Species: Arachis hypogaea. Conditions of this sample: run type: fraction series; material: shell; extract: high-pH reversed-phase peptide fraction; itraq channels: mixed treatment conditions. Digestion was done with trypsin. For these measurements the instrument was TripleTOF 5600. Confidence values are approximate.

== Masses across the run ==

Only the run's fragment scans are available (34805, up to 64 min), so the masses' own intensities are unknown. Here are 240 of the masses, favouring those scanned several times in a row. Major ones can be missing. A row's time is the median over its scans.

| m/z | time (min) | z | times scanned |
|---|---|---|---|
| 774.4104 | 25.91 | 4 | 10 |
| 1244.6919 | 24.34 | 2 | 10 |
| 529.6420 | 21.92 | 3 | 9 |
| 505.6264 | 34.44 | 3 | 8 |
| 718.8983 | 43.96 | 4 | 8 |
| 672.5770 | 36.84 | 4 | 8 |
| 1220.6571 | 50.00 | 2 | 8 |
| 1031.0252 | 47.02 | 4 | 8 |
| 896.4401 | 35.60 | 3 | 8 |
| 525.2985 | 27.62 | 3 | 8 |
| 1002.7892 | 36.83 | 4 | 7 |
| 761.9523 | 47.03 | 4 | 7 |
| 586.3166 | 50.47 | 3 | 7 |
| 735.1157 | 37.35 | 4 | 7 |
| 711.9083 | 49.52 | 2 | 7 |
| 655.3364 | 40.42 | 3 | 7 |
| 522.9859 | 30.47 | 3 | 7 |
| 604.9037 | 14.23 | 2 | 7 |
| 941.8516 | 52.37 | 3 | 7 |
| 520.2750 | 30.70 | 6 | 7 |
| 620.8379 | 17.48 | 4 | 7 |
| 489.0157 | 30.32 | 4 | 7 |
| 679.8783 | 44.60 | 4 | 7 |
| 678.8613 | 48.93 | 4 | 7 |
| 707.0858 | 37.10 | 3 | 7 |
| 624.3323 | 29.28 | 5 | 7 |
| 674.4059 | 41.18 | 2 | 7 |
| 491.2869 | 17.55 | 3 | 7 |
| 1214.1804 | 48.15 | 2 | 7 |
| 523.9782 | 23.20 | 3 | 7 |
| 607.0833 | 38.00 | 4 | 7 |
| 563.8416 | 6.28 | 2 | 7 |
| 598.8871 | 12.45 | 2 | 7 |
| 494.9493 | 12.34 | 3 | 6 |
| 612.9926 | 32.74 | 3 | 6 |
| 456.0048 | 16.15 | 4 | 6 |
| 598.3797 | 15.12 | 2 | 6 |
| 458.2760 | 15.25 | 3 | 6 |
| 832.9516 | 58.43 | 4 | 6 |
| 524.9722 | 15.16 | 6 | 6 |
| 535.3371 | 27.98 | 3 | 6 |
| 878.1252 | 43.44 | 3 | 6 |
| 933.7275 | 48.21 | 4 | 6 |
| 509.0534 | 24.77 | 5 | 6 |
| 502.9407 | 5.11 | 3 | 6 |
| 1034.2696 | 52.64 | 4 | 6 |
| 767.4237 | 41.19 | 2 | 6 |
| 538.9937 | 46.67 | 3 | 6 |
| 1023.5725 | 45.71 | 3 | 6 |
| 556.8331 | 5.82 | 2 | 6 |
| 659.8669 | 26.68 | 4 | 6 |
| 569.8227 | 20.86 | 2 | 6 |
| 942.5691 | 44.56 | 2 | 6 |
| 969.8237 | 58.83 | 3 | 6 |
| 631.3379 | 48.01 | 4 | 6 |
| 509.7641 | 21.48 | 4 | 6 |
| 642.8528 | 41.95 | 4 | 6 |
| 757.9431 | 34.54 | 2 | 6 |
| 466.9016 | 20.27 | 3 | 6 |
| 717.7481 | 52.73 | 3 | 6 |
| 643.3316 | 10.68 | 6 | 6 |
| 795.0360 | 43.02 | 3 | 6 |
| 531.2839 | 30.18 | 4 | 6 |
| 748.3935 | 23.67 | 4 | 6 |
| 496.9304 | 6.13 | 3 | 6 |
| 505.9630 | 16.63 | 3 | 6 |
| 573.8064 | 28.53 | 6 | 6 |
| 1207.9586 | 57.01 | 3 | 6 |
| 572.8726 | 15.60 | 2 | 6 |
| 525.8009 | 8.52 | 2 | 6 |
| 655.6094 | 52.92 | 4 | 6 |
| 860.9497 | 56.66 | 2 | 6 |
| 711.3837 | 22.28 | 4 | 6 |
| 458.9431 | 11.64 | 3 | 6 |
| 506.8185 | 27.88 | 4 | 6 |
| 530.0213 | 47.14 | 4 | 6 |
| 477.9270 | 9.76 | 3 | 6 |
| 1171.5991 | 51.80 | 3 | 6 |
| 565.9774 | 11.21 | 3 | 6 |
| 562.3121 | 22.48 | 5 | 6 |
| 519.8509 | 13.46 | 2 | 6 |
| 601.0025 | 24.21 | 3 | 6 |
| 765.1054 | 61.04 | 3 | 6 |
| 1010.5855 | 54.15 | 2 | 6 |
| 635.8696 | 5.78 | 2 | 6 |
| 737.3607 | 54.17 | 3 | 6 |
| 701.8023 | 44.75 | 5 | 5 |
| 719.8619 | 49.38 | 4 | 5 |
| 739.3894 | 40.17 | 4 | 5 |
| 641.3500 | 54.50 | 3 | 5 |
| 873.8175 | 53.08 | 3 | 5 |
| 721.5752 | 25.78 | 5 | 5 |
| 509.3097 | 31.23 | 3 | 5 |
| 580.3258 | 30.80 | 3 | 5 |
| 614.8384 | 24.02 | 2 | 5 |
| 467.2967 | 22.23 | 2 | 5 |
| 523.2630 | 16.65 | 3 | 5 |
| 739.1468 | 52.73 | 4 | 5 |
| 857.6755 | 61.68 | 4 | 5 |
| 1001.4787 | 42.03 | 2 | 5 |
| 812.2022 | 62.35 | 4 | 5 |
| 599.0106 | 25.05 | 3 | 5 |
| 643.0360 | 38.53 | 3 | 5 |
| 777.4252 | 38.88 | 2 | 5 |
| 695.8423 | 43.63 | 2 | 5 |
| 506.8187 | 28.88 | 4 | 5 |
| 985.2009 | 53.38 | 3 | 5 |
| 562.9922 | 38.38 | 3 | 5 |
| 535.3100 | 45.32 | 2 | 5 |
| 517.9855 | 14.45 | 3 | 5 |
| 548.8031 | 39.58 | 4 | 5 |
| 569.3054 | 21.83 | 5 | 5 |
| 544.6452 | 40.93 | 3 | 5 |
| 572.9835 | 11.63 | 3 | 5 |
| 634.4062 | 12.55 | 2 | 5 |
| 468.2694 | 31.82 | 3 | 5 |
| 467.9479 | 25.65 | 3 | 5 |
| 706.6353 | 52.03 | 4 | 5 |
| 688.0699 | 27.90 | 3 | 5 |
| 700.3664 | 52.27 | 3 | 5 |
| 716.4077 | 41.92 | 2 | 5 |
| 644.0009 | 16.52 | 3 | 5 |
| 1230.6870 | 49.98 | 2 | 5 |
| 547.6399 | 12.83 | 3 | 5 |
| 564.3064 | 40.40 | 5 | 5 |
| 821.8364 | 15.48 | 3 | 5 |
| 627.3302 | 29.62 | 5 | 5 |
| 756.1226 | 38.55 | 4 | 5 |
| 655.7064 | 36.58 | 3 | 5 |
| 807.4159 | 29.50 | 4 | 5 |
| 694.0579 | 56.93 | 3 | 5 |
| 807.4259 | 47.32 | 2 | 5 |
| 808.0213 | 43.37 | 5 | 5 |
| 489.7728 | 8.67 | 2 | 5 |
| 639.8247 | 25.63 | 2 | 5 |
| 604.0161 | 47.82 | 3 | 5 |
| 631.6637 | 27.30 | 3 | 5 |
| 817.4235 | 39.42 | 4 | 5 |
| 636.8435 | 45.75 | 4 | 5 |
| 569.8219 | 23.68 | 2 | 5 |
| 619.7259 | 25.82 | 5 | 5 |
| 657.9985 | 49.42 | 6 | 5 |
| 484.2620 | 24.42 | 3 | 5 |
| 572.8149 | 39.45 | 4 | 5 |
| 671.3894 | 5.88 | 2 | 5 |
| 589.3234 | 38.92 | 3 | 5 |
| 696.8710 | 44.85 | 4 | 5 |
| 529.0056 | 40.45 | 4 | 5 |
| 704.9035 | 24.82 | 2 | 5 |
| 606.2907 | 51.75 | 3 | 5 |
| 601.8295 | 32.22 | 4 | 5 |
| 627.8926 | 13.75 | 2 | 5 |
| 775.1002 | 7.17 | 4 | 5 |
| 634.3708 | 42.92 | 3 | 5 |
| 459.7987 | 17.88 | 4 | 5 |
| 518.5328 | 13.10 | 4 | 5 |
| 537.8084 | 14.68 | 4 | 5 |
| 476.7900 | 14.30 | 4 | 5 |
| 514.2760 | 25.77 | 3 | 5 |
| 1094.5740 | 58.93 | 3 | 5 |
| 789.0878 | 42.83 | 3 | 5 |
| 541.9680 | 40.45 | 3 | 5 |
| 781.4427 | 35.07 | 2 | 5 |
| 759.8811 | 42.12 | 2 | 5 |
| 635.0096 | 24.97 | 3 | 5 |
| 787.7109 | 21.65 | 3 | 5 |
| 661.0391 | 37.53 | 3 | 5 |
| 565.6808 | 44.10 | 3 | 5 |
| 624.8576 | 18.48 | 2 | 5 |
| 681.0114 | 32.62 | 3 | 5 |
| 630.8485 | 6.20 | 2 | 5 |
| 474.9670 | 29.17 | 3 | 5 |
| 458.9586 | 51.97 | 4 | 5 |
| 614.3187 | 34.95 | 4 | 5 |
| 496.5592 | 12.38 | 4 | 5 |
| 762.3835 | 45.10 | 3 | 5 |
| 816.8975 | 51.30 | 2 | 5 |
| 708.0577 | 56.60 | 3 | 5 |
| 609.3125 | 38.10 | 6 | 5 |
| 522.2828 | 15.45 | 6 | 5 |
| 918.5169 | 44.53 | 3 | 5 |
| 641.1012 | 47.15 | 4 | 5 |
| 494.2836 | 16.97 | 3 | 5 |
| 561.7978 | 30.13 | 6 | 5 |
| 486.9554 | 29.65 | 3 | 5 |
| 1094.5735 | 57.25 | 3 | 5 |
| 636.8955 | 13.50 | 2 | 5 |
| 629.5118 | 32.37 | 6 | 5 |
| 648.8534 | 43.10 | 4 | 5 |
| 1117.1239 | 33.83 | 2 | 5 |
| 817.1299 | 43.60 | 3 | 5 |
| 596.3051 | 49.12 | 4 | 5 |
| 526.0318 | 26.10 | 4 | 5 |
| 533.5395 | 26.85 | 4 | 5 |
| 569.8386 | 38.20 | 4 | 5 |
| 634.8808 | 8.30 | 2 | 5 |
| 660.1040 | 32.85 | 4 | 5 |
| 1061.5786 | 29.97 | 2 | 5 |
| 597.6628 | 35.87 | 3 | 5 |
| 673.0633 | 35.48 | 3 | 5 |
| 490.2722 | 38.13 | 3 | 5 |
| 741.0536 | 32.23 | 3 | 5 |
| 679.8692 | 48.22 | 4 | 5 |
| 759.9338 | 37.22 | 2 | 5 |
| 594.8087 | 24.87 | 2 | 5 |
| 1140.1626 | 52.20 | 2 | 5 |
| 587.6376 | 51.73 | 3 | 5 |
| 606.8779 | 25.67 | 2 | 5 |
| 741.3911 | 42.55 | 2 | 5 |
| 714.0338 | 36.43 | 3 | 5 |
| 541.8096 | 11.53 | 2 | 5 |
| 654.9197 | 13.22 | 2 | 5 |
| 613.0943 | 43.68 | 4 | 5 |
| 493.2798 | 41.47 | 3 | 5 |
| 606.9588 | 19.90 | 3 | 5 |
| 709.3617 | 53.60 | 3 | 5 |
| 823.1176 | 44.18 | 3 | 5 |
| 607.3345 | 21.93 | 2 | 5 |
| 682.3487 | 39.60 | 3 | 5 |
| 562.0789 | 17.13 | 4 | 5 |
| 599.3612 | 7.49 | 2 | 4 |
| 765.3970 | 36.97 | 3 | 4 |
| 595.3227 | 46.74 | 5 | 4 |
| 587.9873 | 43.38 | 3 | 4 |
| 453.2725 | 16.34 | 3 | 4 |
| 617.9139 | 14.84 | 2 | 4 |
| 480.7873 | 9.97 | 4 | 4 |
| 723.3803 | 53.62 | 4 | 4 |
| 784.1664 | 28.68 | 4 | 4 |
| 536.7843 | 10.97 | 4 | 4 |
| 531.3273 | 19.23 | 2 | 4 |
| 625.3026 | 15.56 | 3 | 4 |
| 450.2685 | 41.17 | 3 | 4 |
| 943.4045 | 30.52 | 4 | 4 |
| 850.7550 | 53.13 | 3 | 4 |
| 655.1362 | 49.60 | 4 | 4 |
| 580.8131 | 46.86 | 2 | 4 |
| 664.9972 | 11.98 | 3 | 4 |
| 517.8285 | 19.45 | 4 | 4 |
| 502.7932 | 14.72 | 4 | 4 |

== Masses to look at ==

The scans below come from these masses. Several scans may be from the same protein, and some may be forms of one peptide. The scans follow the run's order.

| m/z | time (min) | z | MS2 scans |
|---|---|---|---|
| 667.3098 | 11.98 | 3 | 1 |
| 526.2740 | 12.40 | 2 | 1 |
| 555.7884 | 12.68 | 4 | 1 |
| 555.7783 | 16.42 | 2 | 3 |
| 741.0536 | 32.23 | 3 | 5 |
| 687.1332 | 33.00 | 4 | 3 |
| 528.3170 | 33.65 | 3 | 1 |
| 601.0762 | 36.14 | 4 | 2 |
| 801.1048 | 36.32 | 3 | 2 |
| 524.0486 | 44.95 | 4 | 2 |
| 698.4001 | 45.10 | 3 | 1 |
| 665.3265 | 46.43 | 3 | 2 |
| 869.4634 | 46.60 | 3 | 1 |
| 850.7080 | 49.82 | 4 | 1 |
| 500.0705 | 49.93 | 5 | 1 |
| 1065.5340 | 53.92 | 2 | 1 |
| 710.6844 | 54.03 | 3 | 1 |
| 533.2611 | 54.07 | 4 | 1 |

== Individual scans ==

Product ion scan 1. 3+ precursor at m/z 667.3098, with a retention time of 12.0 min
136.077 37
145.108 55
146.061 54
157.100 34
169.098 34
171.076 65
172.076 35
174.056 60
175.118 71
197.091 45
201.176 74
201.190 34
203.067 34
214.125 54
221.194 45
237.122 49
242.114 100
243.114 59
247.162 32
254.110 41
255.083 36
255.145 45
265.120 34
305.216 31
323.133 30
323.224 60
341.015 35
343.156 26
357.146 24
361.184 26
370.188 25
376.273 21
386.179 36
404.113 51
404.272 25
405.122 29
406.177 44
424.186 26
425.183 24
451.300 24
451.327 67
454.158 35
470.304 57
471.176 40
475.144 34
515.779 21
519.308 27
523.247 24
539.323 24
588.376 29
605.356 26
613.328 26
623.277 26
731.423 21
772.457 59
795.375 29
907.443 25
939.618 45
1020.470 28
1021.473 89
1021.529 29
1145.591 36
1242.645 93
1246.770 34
Proposed sequence: [+42.0106]-MDDAGNIPNSGNPSHK[+304.2054] (prob. 0.60)
Protein: RCC1-like domain-containing protein (Ahy_B10g104818, A0A444X6I7), if the peptide is right
Peaks accounted for: 451.327 y1; 174.056 b1; 772.457 y4; 146.061 a1; 404.113 b3; 475.144 b4; 588.376 y2; 515.779 y7²⁺

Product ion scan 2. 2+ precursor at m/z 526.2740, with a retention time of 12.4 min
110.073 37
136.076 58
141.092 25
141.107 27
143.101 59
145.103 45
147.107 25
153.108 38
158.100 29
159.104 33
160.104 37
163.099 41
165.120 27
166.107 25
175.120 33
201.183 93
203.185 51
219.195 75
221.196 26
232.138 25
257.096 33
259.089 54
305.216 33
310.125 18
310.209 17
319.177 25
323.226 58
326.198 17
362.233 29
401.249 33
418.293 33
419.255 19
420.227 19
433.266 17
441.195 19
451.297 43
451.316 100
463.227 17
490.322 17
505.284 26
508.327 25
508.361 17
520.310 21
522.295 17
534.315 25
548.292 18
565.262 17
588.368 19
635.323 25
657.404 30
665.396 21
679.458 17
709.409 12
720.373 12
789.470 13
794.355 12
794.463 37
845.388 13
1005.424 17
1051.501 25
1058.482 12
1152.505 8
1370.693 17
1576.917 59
Proposed sequence: unknown

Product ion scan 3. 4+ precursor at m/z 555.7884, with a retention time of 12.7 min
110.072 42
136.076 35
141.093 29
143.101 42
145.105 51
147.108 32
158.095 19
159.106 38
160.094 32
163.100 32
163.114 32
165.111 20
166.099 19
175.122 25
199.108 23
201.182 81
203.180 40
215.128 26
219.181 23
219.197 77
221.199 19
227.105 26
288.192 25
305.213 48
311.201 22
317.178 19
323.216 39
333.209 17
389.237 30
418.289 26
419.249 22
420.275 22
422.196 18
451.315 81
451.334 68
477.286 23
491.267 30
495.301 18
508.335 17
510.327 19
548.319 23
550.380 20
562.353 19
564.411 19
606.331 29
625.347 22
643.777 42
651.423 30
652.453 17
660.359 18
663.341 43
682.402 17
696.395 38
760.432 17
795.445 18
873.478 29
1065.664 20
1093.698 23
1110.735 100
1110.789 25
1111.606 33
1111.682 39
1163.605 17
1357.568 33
Proposed sequence: unknown

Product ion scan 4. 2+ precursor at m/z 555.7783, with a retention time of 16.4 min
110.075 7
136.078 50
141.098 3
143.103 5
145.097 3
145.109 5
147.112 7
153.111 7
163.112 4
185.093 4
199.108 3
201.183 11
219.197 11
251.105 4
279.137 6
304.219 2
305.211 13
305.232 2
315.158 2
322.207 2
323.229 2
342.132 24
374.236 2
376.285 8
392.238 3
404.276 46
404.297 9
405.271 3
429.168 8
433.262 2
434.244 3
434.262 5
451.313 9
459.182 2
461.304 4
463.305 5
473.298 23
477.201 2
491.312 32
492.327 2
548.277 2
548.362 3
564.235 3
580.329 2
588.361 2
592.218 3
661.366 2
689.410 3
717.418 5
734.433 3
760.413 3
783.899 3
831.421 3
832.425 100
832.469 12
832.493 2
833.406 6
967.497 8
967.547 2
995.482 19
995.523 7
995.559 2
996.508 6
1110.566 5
Proposed sequence: [+304.2054]-VSPEDYP (prob. 0.95)
Protein: NAD-dependent epimerase/dehydratase domain-containing protein (Ahy_B02g058827, A0A445AFH3)
Peaks accounted for: 832.425 b5; 136.078 imm(Y); 404.276 b1; 491.312 b2; 473.298 b2-H2O; 995.482 b6; 305.211 cleaved tag; 376.285 a1; 967.497 a6; 279.137 y2; 717.418 b4; 463.305 a2; 689.410 a4; 588.361 b3

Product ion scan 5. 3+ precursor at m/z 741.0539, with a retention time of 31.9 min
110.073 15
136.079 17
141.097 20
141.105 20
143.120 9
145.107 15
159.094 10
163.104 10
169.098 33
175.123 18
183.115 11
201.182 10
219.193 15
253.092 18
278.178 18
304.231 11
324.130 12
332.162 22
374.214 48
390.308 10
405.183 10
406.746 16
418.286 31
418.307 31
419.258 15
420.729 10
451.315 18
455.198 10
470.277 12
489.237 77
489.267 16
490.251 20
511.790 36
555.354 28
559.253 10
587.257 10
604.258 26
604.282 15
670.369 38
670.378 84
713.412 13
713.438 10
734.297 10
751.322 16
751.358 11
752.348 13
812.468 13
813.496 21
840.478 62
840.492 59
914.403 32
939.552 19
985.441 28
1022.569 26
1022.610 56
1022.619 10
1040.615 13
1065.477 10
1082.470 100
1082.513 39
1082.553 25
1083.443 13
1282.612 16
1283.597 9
Proposed sequence: unidentified

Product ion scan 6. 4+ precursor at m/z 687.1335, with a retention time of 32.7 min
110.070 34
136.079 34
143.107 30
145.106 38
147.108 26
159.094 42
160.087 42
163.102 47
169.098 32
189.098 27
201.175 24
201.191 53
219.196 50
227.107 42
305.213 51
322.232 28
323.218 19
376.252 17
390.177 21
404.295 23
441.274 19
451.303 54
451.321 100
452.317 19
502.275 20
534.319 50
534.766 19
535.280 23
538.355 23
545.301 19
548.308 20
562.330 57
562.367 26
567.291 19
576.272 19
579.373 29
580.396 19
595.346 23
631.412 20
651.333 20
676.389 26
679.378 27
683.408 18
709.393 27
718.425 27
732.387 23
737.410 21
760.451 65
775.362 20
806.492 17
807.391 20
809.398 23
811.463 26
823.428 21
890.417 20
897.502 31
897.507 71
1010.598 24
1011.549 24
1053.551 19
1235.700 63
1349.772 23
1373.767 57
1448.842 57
Proposed sequence: [+304.2054]-AVGVEHIPELVSSSTENIQK[+304.2054] (prob. 0.99)
Protein: Protein-L-isoaspartate O-methyltransferase (Ahy_B01g054088, A0A445AT92)
Peaks accounted for: 451.321 y1; 897.507 b6; 760.451 b5; 1448.842 b11; 305.213 cleaved tag; 110.070 imm(H); 579.373 y2; 1010.598 b7; 1349.772 b10; 631.412 b4; 376.252 b1; 806.492 y4

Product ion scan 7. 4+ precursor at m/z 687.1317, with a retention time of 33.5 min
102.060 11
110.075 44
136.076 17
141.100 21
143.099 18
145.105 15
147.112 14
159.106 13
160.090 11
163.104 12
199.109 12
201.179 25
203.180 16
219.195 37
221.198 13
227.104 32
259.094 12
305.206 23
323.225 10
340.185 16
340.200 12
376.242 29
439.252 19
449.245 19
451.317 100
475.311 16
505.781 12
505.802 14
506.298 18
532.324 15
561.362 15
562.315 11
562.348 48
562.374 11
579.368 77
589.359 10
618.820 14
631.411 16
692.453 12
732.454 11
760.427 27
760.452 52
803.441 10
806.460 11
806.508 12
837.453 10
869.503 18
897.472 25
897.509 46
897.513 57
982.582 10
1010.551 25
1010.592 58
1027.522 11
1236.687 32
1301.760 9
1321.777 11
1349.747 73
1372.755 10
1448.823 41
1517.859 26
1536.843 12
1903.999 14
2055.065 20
The same precursor as scan 6. The peaks in common include scan 6's b5, b6, b7, b10, b11, y1, y2 and y4.
Proposed sequence: [+304.2054]-AVGVEHIPELVSSSTENIQK[+304.2054] (prob. 0.99)
Protein: Protein-L-isoaspartate O-methyltransferase (Ahy_B01g054088, A0A445AT92)
Peaks accounted for: 451.317 y1; 579.368 y2; 1349.747 b10; 1010.592 b7; 760.452 b5; 562.348 y2-NH3; 897.509 b6; 1448.823 b11; 1236.687 b9; 227.104 int(PE); 1517.859 b12-H2O; 439.252 int(PELV); 631.411 b4; 340.185 int(IPE); 475.311 b2; 561.362 y2-H2O; 505.802 b7²⁺; 806.508 y4; 692.453 y3; 199.109 int(PE-CO); 1027.522 b17²⁺; 562.315 y7²⁺; 732.454 a5; 1321.777 a10

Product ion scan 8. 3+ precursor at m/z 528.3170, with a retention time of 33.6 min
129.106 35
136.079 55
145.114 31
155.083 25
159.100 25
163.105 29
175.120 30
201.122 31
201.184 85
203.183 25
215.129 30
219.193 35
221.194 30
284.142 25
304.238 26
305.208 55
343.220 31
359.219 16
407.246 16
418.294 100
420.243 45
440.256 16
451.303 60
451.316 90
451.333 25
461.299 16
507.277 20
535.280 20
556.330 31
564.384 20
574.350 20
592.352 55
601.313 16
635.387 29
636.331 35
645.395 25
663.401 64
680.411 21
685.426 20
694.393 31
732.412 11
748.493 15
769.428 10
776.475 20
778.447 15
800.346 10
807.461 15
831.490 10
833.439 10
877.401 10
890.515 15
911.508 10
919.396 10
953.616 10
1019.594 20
Proposed sequence: [+304.2054]-LSSALNELK[+304.2054] (prob. 0.98)
Protein: RCC1-like domain-containing protein (Ahy_B10g104818, A0A444X6I7)
Peaks accounted for: 418.294 b1; 451.316 y1; 663.401 b4; 305.208 cleaved tag; 592.352 b3; 645.395 b4-H2O; 776.475 b5; 574.350 b3-H2O; 890.515 b6

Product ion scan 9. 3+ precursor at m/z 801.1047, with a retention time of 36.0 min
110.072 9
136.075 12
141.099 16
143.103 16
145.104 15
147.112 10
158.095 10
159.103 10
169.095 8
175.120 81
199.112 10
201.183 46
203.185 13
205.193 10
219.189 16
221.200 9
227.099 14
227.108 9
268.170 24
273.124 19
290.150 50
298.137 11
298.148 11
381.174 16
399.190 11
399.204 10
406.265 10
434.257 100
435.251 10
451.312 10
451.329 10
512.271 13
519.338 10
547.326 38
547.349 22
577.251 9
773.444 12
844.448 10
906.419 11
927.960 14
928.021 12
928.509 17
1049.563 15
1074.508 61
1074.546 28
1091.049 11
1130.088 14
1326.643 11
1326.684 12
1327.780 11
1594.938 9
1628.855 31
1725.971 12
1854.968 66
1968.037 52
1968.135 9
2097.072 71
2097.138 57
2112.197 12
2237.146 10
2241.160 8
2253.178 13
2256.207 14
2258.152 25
Proposed sequence: [+304.2054]-ELPEATILRPAVMVGTEDR (prob. 0.99)
Protein: NAD-dependent epimerase/dehydratase domain-containing protein (Ahy_B02g058827, A0A445AFH3)
Peaks accounted for: 434.257 b1; 175.120 y1; 1854.968 y17; 1074.508 y10; 1968.037 y18; 290.150 y2; 1628.855 y15; 547.349 b2; 273.124 y2-NH3; 512.271 int(PEATI); 1326.684 y12-NH3; 773.444 b4; 1725.971 b13; 2112.197 b17; 906.419 y8; 1327.780 b9; 298.137 int(PEA); 399.204 int(PAVM); 519.338 a2; 406.265 a1; 158.095 y1-NH3; 577.251 y5; 1594.938 b12; 169.095 int(PA)

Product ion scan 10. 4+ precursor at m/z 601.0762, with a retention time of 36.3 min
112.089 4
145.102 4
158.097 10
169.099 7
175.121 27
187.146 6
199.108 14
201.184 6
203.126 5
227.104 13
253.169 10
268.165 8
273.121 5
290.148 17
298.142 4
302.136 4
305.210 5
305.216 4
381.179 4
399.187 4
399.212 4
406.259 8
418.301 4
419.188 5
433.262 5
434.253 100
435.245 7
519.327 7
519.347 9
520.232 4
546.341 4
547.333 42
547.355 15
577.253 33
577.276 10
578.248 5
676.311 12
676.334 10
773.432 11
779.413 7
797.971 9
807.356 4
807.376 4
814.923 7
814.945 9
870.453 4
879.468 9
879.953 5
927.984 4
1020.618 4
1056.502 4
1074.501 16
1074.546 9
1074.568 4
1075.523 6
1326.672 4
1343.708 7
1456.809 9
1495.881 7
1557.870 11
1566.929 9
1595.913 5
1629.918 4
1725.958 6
The same neutral mass as scan 9, in a different charge state and at about the same time. The peaks in common include scan 9's b1, b4, b13, y1, y2 and y5.
Proposed sequence: [+304.2054]-ELPEATILRPAVMVGTEDR (prob. 0.99)
Protein: NAD-dependent epimerase/dehydratase domain-containing protein (Ahy_B02g058827, A0A445AFH3)
Peaks accounted for: 434.253 b1; 547.333 b2; 577.253 y5; 175.121 y1; 290.148 y2; 199.108 int(PE-CO); 227.104 int(PE); 773.432 b4; 1557.870 y14; 676.334 y6; 1456.809 y13; 519.347 a2; 1074.546 y10; 879.468 y16²⁺; 797.971 b12²⁺; 814.945 y15²⁺; 268.165 int(PAV); 406.259 a1; 779.413 y14²⁺; 1495.881 b11; 1343.708 y12; 1725.958 b13; 273.121 y2-NH3; 305.210 cleaved tag; 419.188 y3; 870.453 y16-H2O²⁺; 298.142 int(PEA); 399.187 int(PEAT); 927.984 y17²⁺; 1056.502 y10-H2O; 520.232 y4; 807.376 y7; 302.136 int(EAT); 1326.672 y12-NH3

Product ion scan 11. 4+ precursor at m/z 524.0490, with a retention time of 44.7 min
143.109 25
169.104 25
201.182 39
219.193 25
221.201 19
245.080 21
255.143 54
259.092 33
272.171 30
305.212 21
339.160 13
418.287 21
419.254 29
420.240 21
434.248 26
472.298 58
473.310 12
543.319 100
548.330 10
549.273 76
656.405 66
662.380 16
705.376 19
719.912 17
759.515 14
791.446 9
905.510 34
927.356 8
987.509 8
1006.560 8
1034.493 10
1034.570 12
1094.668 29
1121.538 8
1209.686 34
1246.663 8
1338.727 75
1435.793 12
Proposed sequence: [+304.2054]-EDLK[+304.2054]DEVLASIPR (prob. 0.99)
Protein: Core Histone H2A/H2B/H3 domain-containing protein (Ahy_B06g081073, A0A444YK53)
Peaks accounted for: 543.319 y5; 549.273 b2; 1338.727 b6; 656.405 y6; 255.143 y2-NH3; 1209.686 b5; 272.171 y2; 1094.668 b4; 434.248 b1; 305.212 cleaved tag; 548.330 int(K[+304.2054]D)

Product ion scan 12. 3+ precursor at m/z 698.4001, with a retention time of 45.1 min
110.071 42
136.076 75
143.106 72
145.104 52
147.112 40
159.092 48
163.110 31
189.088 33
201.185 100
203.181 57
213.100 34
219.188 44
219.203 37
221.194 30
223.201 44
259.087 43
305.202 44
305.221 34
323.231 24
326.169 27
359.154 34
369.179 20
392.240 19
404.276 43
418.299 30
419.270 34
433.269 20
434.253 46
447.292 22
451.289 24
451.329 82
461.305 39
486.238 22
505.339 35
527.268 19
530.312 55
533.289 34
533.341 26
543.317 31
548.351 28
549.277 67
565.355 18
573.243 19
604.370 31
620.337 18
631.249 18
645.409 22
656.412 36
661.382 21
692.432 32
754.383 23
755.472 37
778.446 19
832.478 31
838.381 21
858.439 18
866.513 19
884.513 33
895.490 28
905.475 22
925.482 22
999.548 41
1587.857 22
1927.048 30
Same neutral mass as scan 11, at another charge and at about the same time. Recurring here: scan 11's b1, b2 and y5.
Proposed sequence: [+304.2054]-EDLK[+304.2054]DEVLASIPR (prob. 0.90)
Protein: Core Histone H2A/H2B/H3 domain-containing protein (Ahy_B06g081073, A0A444YK53)
Peaks accounted for: 549.277 b2; 434.253 b1; 999.548 y9; 755.472 y7; 884.513 y8; 543.317 y5

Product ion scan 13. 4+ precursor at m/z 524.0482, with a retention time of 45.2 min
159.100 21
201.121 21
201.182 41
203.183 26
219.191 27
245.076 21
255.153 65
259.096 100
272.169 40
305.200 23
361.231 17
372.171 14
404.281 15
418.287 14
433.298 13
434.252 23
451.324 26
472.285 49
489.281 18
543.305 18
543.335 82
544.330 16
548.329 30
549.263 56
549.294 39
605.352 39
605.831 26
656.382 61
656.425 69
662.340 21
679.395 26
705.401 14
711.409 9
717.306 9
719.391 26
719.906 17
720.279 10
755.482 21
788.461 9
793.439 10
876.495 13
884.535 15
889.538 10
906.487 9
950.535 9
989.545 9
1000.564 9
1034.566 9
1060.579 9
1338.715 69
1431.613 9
The same precursor as scan 11 and at about the same time. Recurring here: scan 11's b1, b6 and y2.
Proposed sequence: [+304.2054]-EDLK[+304.2054]DEVLASIPR (prob. 0.98)
Protein: Core Histone H2A/H2B/H3 domain-containing protein (Ahy_B06g081073, A0A444YK53)
Peaks accounted for: 543.335 y5; 1338.715 b6; 472.285 y4; 272.169 y2; 605.352 b5²⁺; 434.252 b1; 755.482 y7; 884.535 y8

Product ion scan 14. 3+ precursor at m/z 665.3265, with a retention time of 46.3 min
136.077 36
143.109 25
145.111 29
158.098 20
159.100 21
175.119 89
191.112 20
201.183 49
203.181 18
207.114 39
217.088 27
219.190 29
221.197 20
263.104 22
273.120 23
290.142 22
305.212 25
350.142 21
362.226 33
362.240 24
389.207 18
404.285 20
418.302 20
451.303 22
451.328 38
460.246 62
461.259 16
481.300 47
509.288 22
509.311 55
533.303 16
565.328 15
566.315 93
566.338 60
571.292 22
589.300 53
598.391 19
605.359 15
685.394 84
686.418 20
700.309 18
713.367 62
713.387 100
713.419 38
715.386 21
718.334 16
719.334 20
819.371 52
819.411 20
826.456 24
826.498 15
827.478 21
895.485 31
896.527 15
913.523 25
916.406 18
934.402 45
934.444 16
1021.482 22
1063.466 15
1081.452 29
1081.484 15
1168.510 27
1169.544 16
Proposed sequence: [+304.2054]-GFGFISFDTEEAVDR (prob. 0.99)
Protein: RRM domain-containing protein (Ahy_A09g043050, A0A445BHD0)
Peaks accounted for: 713.387 b4; 566.315 b3; 175.119 y1; 685.394 a4; 460.246 y4; 509.311 b2; 589.300 y5; 819.371 y7; 481.300 a2; 934.402 y8; 895.485 b6-H2O; 1168.510 y10; 305.212 cleaved tag; 913.523 b6; 362.240 b1; 273.120 y2-NH3; 571.292 y5-H2O; 263.104 int(FD); 290.142 y2; 389.207 y3; 916.406 y8-H2O; 718.334 y6; 1063.466 y9-H2O; 1081.484 y9

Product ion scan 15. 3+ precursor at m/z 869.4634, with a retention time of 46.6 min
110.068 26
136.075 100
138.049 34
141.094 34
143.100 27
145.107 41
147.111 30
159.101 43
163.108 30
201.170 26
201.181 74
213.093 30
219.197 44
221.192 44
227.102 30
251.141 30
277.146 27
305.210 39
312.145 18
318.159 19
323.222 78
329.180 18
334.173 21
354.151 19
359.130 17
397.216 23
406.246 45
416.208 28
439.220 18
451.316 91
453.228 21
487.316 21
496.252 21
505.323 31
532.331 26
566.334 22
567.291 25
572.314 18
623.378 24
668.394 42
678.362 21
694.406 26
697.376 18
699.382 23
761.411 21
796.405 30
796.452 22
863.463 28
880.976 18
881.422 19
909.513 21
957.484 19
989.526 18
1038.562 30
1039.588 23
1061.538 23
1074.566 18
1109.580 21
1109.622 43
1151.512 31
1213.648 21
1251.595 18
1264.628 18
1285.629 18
Proposed sequence: [+304.2054]-TVYQIEAVFGQTGVDNEK[+304.2054] (prob. 0.90)
Protein: Stromal processing peptidase, chloroplastic (Ahy_B05g078707, A0A444Z7U2)
Peaks accounted for: 136.075 imm(Y); 451.316 y1; 1109.622 b7; 668.394 b3; 505.323 b2; 1038.562 b6; 863.463 prec-H2O³⁺; 694.406 y3; 796.452 b4; 487.316 b2-H2O

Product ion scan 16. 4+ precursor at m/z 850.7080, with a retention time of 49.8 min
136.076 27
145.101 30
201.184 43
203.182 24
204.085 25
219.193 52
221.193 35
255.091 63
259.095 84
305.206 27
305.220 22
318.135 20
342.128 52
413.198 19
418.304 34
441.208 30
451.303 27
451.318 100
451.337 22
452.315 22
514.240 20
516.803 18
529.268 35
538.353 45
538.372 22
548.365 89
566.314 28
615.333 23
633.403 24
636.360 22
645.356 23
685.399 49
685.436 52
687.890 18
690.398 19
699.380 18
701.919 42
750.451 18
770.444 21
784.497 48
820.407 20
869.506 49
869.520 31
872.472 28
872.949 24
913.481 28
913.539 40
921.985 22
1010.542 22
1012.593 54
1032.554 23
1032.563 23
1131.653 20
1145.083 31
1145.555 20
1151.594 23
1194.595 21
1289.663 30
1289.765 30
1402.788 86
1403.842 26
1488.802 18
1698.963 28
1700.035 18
Proposed sequence: [+304.2054]-INTHVYVTGLPEDVTTDEVVEVFSK[+304.2054] (prob. 0.99)
Protein: RRM domain-containing protein (Ahy_A09g043889, A0A445BJ68)
Peaks accounted for: 451.318 y1; 1402.788 b10; 1012.593 y6; 342.128 int(PED); 784.497 y4; 538.353 y2; 913.539 y5; 418.304 b1; 1145.083 b18²⁺; 869.520 b5; 913.481 b14-NH3²⁺; 872.472 b13²⁺; 136.076 imm(Y); 1032.563 b6; 645.356 b9²⁺; 636.360 b9-H2O²⁺; 921.985 b14²⁺; 1194.595 b19²⁺; 770.444 b4; 1131.653 b7; 516.803 b6²⁺

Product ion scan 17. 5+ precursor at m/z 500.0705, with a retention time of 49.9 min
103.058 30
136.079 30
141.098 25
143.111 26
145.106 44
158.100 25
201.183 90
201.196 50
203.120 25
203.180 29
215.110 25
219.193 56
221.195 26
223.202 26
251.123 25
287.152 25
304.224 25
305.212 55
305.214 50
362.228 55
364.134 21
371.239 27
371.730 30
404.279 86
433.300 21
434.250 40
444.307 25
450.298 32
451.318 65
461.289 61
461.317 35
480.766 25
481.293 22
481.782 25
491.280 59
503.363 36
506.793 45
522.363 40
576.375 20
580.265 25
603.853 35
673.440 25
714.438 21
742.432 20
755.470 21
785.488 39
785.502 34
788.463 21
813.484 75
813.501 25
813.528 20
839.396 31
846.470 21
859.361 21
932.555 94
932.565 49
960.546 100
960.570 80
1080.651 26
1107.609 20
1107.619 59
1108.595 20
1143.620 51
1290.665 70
Proposed sequence: [+304.2054]-RPPSAFFVFMEEFRK[+304.2054] (prob. 0.99)
Protein: HMG box domain-containing protein (Ahy_A07g034881, A0A445CCZ1)
Peaks accounted for: 960.546 b6; 813.484 b5; 1290.665 y7; 451.318 y1; 1107.619 b7; 305.212 cleaved tag; 1143.620 y6; 932.565 a6; 506.793 y5²⁺; 461.317 b1; 603.853 b8²⁺; 371.730 b4²⁺

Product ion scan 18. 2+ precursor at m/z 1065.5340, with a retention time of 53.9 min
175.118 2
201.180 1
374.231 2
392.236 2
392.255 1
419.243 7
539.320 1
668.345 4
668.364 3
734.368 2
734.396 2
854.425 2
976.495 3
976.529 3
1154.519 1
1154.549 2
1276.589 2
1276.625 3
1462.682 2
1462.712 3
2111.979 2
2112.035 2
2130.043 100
Proposed sequence: [+304.2054]-SFEWGQDIESLDMLR (prob. 0.99)
Protein: Stress-response A/B barrel domain-containing protein (Ahy_A08g039458, A0A444Y7G3)
Peaks accounted for: 419.243 y3; 976.529 y8; 668.364 b3; 1462.712 y12; 1276.625 y11; 734.396 y6; 854.425 b4; 1154.549 b7; 175.118 y1; 539.320 b2; 392.255 b1

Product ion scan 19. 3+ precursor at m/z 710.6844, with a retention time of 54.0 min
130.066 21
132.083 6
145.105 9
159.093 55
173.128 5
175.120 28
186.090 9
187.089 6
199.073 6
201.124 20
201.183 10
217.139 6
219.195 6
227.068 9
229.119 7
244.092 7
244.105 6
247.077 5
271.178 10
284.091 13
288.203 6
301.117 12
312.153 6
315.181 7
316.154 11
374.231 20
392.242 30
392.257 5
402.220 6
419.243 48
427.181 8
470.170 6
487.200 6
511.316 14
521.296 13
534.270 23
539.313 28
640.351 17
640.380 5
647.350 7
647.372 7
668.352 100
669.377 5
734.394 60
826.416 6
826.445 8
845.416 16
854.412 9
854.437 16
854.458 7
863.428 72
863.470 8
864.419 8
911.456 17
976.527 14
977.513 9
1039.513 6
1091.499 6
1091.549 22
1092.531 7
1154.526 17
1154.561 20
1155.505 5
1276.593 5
The same neutral mass as scan 18, at another charge and at about the same time. Shared peaks include that scan's b2, b3, b4, b7, y1, y3, y6 and y8.
Proposed sequence: [+304.2054]-SFEWGQDIESLDMLR (prob. 0.99)
Protein: Stress-response A/B barrel domain-containing protein (Ahy_A08g039458, A0A444Y7G3)
Peaks accounted for: 668.352 b3; 863.428 y7; 734.394 y6; 159.093 imm(W); 419.243 y3; 392.242 b1; 175.120 y1; 539.313 b2; 534.270 y4; 1091.549 y9; 201.124 int(SL); 1154.526 b7; 640.351 a3; 911.456 b5; 845.416 y7-H2O; 854.437 b4; 511.316 a2; 976.527 y8; 521.296 b2-H2O; 301.117 int(GQD); 271.178 y2-NH3; 826.445 a4; 244.092 int(QD); 229.119 int(DI); 647.350 y5; 315.181 y5-H2O²⁺; 1039.513 b6; 288.203 y2; 402.220 y3-NH3; 173.128 int(SL-CO); 247.077 int(DM)

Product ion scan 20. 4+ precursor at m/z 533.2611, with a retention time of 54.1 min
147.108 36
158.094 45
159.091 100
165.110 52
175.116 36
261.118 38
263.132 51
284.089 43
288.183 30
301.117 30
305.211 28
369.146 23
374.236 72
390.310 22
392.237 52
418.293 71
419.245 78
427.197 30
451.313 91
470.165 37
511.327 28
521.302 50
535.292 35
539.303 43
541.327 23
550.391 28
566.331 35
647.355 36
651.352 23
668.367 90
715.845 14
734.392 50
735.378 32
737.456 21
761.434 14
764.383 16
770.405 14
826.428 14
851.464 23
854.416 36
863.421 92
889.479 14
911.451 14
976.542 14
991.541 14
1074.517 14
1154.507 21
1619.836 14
The same neutral mass as scan 19, at another charge and at about the same time. Shared peaks include that scan's b2, b3, b5, y1, y3, y5, y6 and y7.
Proposed sequence: [+304.2054]-SFEWGQDIESLDMLR (prob. 0.99)
Protein: Stress-response A/B barrel domain-containing protein (Ahy_A08g039458, A0A444Y7G3)
Peaks accounted for: 159.091 imm(W); 863.421 y7; 668.367 b3; 419.245 y3; 392.237 b1; 521.302 b2-H2O; 734.392 y6; 158.094 y1-NH3; 539.303 b2; 647.355 y5; 854.416 b4; 175.116 y1; 511.327 a2; 305.211 cleaved tag; 911.451 b5; 1074.517 y9-NH3

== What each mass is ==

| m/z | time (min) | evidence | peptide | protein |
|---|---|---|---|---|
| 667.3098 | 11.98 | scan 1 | [+42.0106]-MDDAGNIPNSGNPSHK[+304.2054] (uncertain) | RCC1-like domain-containing protein (A0A444X6I7), if the peptide is right |
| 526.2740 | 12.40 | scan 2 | unlabelled | - |
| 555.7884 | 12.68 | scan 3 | unlabelled | - |
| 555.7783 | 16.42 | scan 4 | [+304.2054]-VSPEDYP | NAD-dependent epimerase/dehydratase domain-containing protein (A0A445AFH3) |
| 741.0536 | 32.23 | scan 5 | unlabelled | - |
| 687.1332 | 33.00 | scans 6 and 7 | [+304.2054]-AVGVEHIPELVSSSTENIQK[+304.2054] | Protein-L-isoaspartate O-methyltransferase (A0A445AT92) |
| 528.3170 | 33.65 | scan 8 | [+304.2054]-LSSALNELK[+304.2054] | RCC1-like domain-containing protein (A0A444X6I7) |
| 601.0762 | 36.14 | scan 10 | [+304.2054]-ELPEATILRPAVMVGTEDR | NAD-dependent epimerase/dehydratase domain-containing protein (A0A445AFH3) |
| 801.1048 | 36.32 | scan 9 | [+304.2054]-ELPEATILRPAVMVGTEDR | NAD-dependent epimerase/dehydratase domain-containing protein (A0A445AFH3) |
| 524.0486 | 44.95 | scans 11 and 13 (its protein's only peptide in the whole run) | [+304.2054]-EDLK[+304.2054]DEVLASIPR | Core Histone H2A/H2B/H3 domain-containing protein (A0A444YK53) (rests on one peptide) |
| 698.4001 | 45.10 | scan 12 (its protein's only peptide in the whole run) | [+304.2054]-EDLK[+304.2054]DEVLASIPR | Core Histone H2A/H2B/H3 domain-containing protein (A0A444YK53) (rests on one peptide) |
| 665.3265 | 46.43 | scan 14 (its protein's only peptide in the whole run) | [+304.2054]-GFGFISFDTEEAVDR | RRM domain-containing protein (A0A445BHD0) (rests on one peptide) |
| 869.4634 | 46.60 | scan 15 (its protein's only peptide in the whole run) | [+304.2054]-TVYQIEAVFGQTGVDNEK[+304.2054] | Stromal processing peptidase, chloroplastic (A0A444Z7U2) (rests on one peptide) |
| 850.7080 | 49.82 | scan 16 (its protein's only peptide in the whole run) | [+304.2054]-INTHVYVTGLPEDVTTDEVVEVFSK[+304.2054] | RRM domain-containing protein (A0A445BJ68) (rests on one peptide) |
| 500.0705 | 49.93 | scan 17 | [+304.2054]-RPPSAFFVFMEEFRK[+304.2054] | HMG box domain-containing protein (A0A445CCZ1) |
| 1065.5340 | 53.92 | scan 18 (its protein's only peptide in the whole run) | [+304.2054]-SFEWGQDIESLDMLR | Stress-response A/B barrel domain-containing protein (A0A444Y7G3) (rests on one peptide) |
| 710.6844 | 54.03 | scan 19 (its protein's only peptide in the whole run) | [+304.2054]-SFEWGQDIESLDMLR | Stress-response A/B barrel domain-containing protein (A0A444Y7G3) (rests on one peptide) |
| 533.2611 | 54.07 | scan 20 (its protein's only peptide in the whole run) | [+304.2054]-SFEWGQDIESLDMLR | Stress-response A/B barrel domain-containing protein (A0A444Y7G3) (rests on one peptide) |

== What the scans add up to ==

- Scans 4, 9 and 10: 2 peptides of NAD-dependent epimerase/dehydratase domain-containing protein (Ahy_B02g058827, A0A445AFH3). These scans cover residues 205-223 and 391-397 of its 397 residues.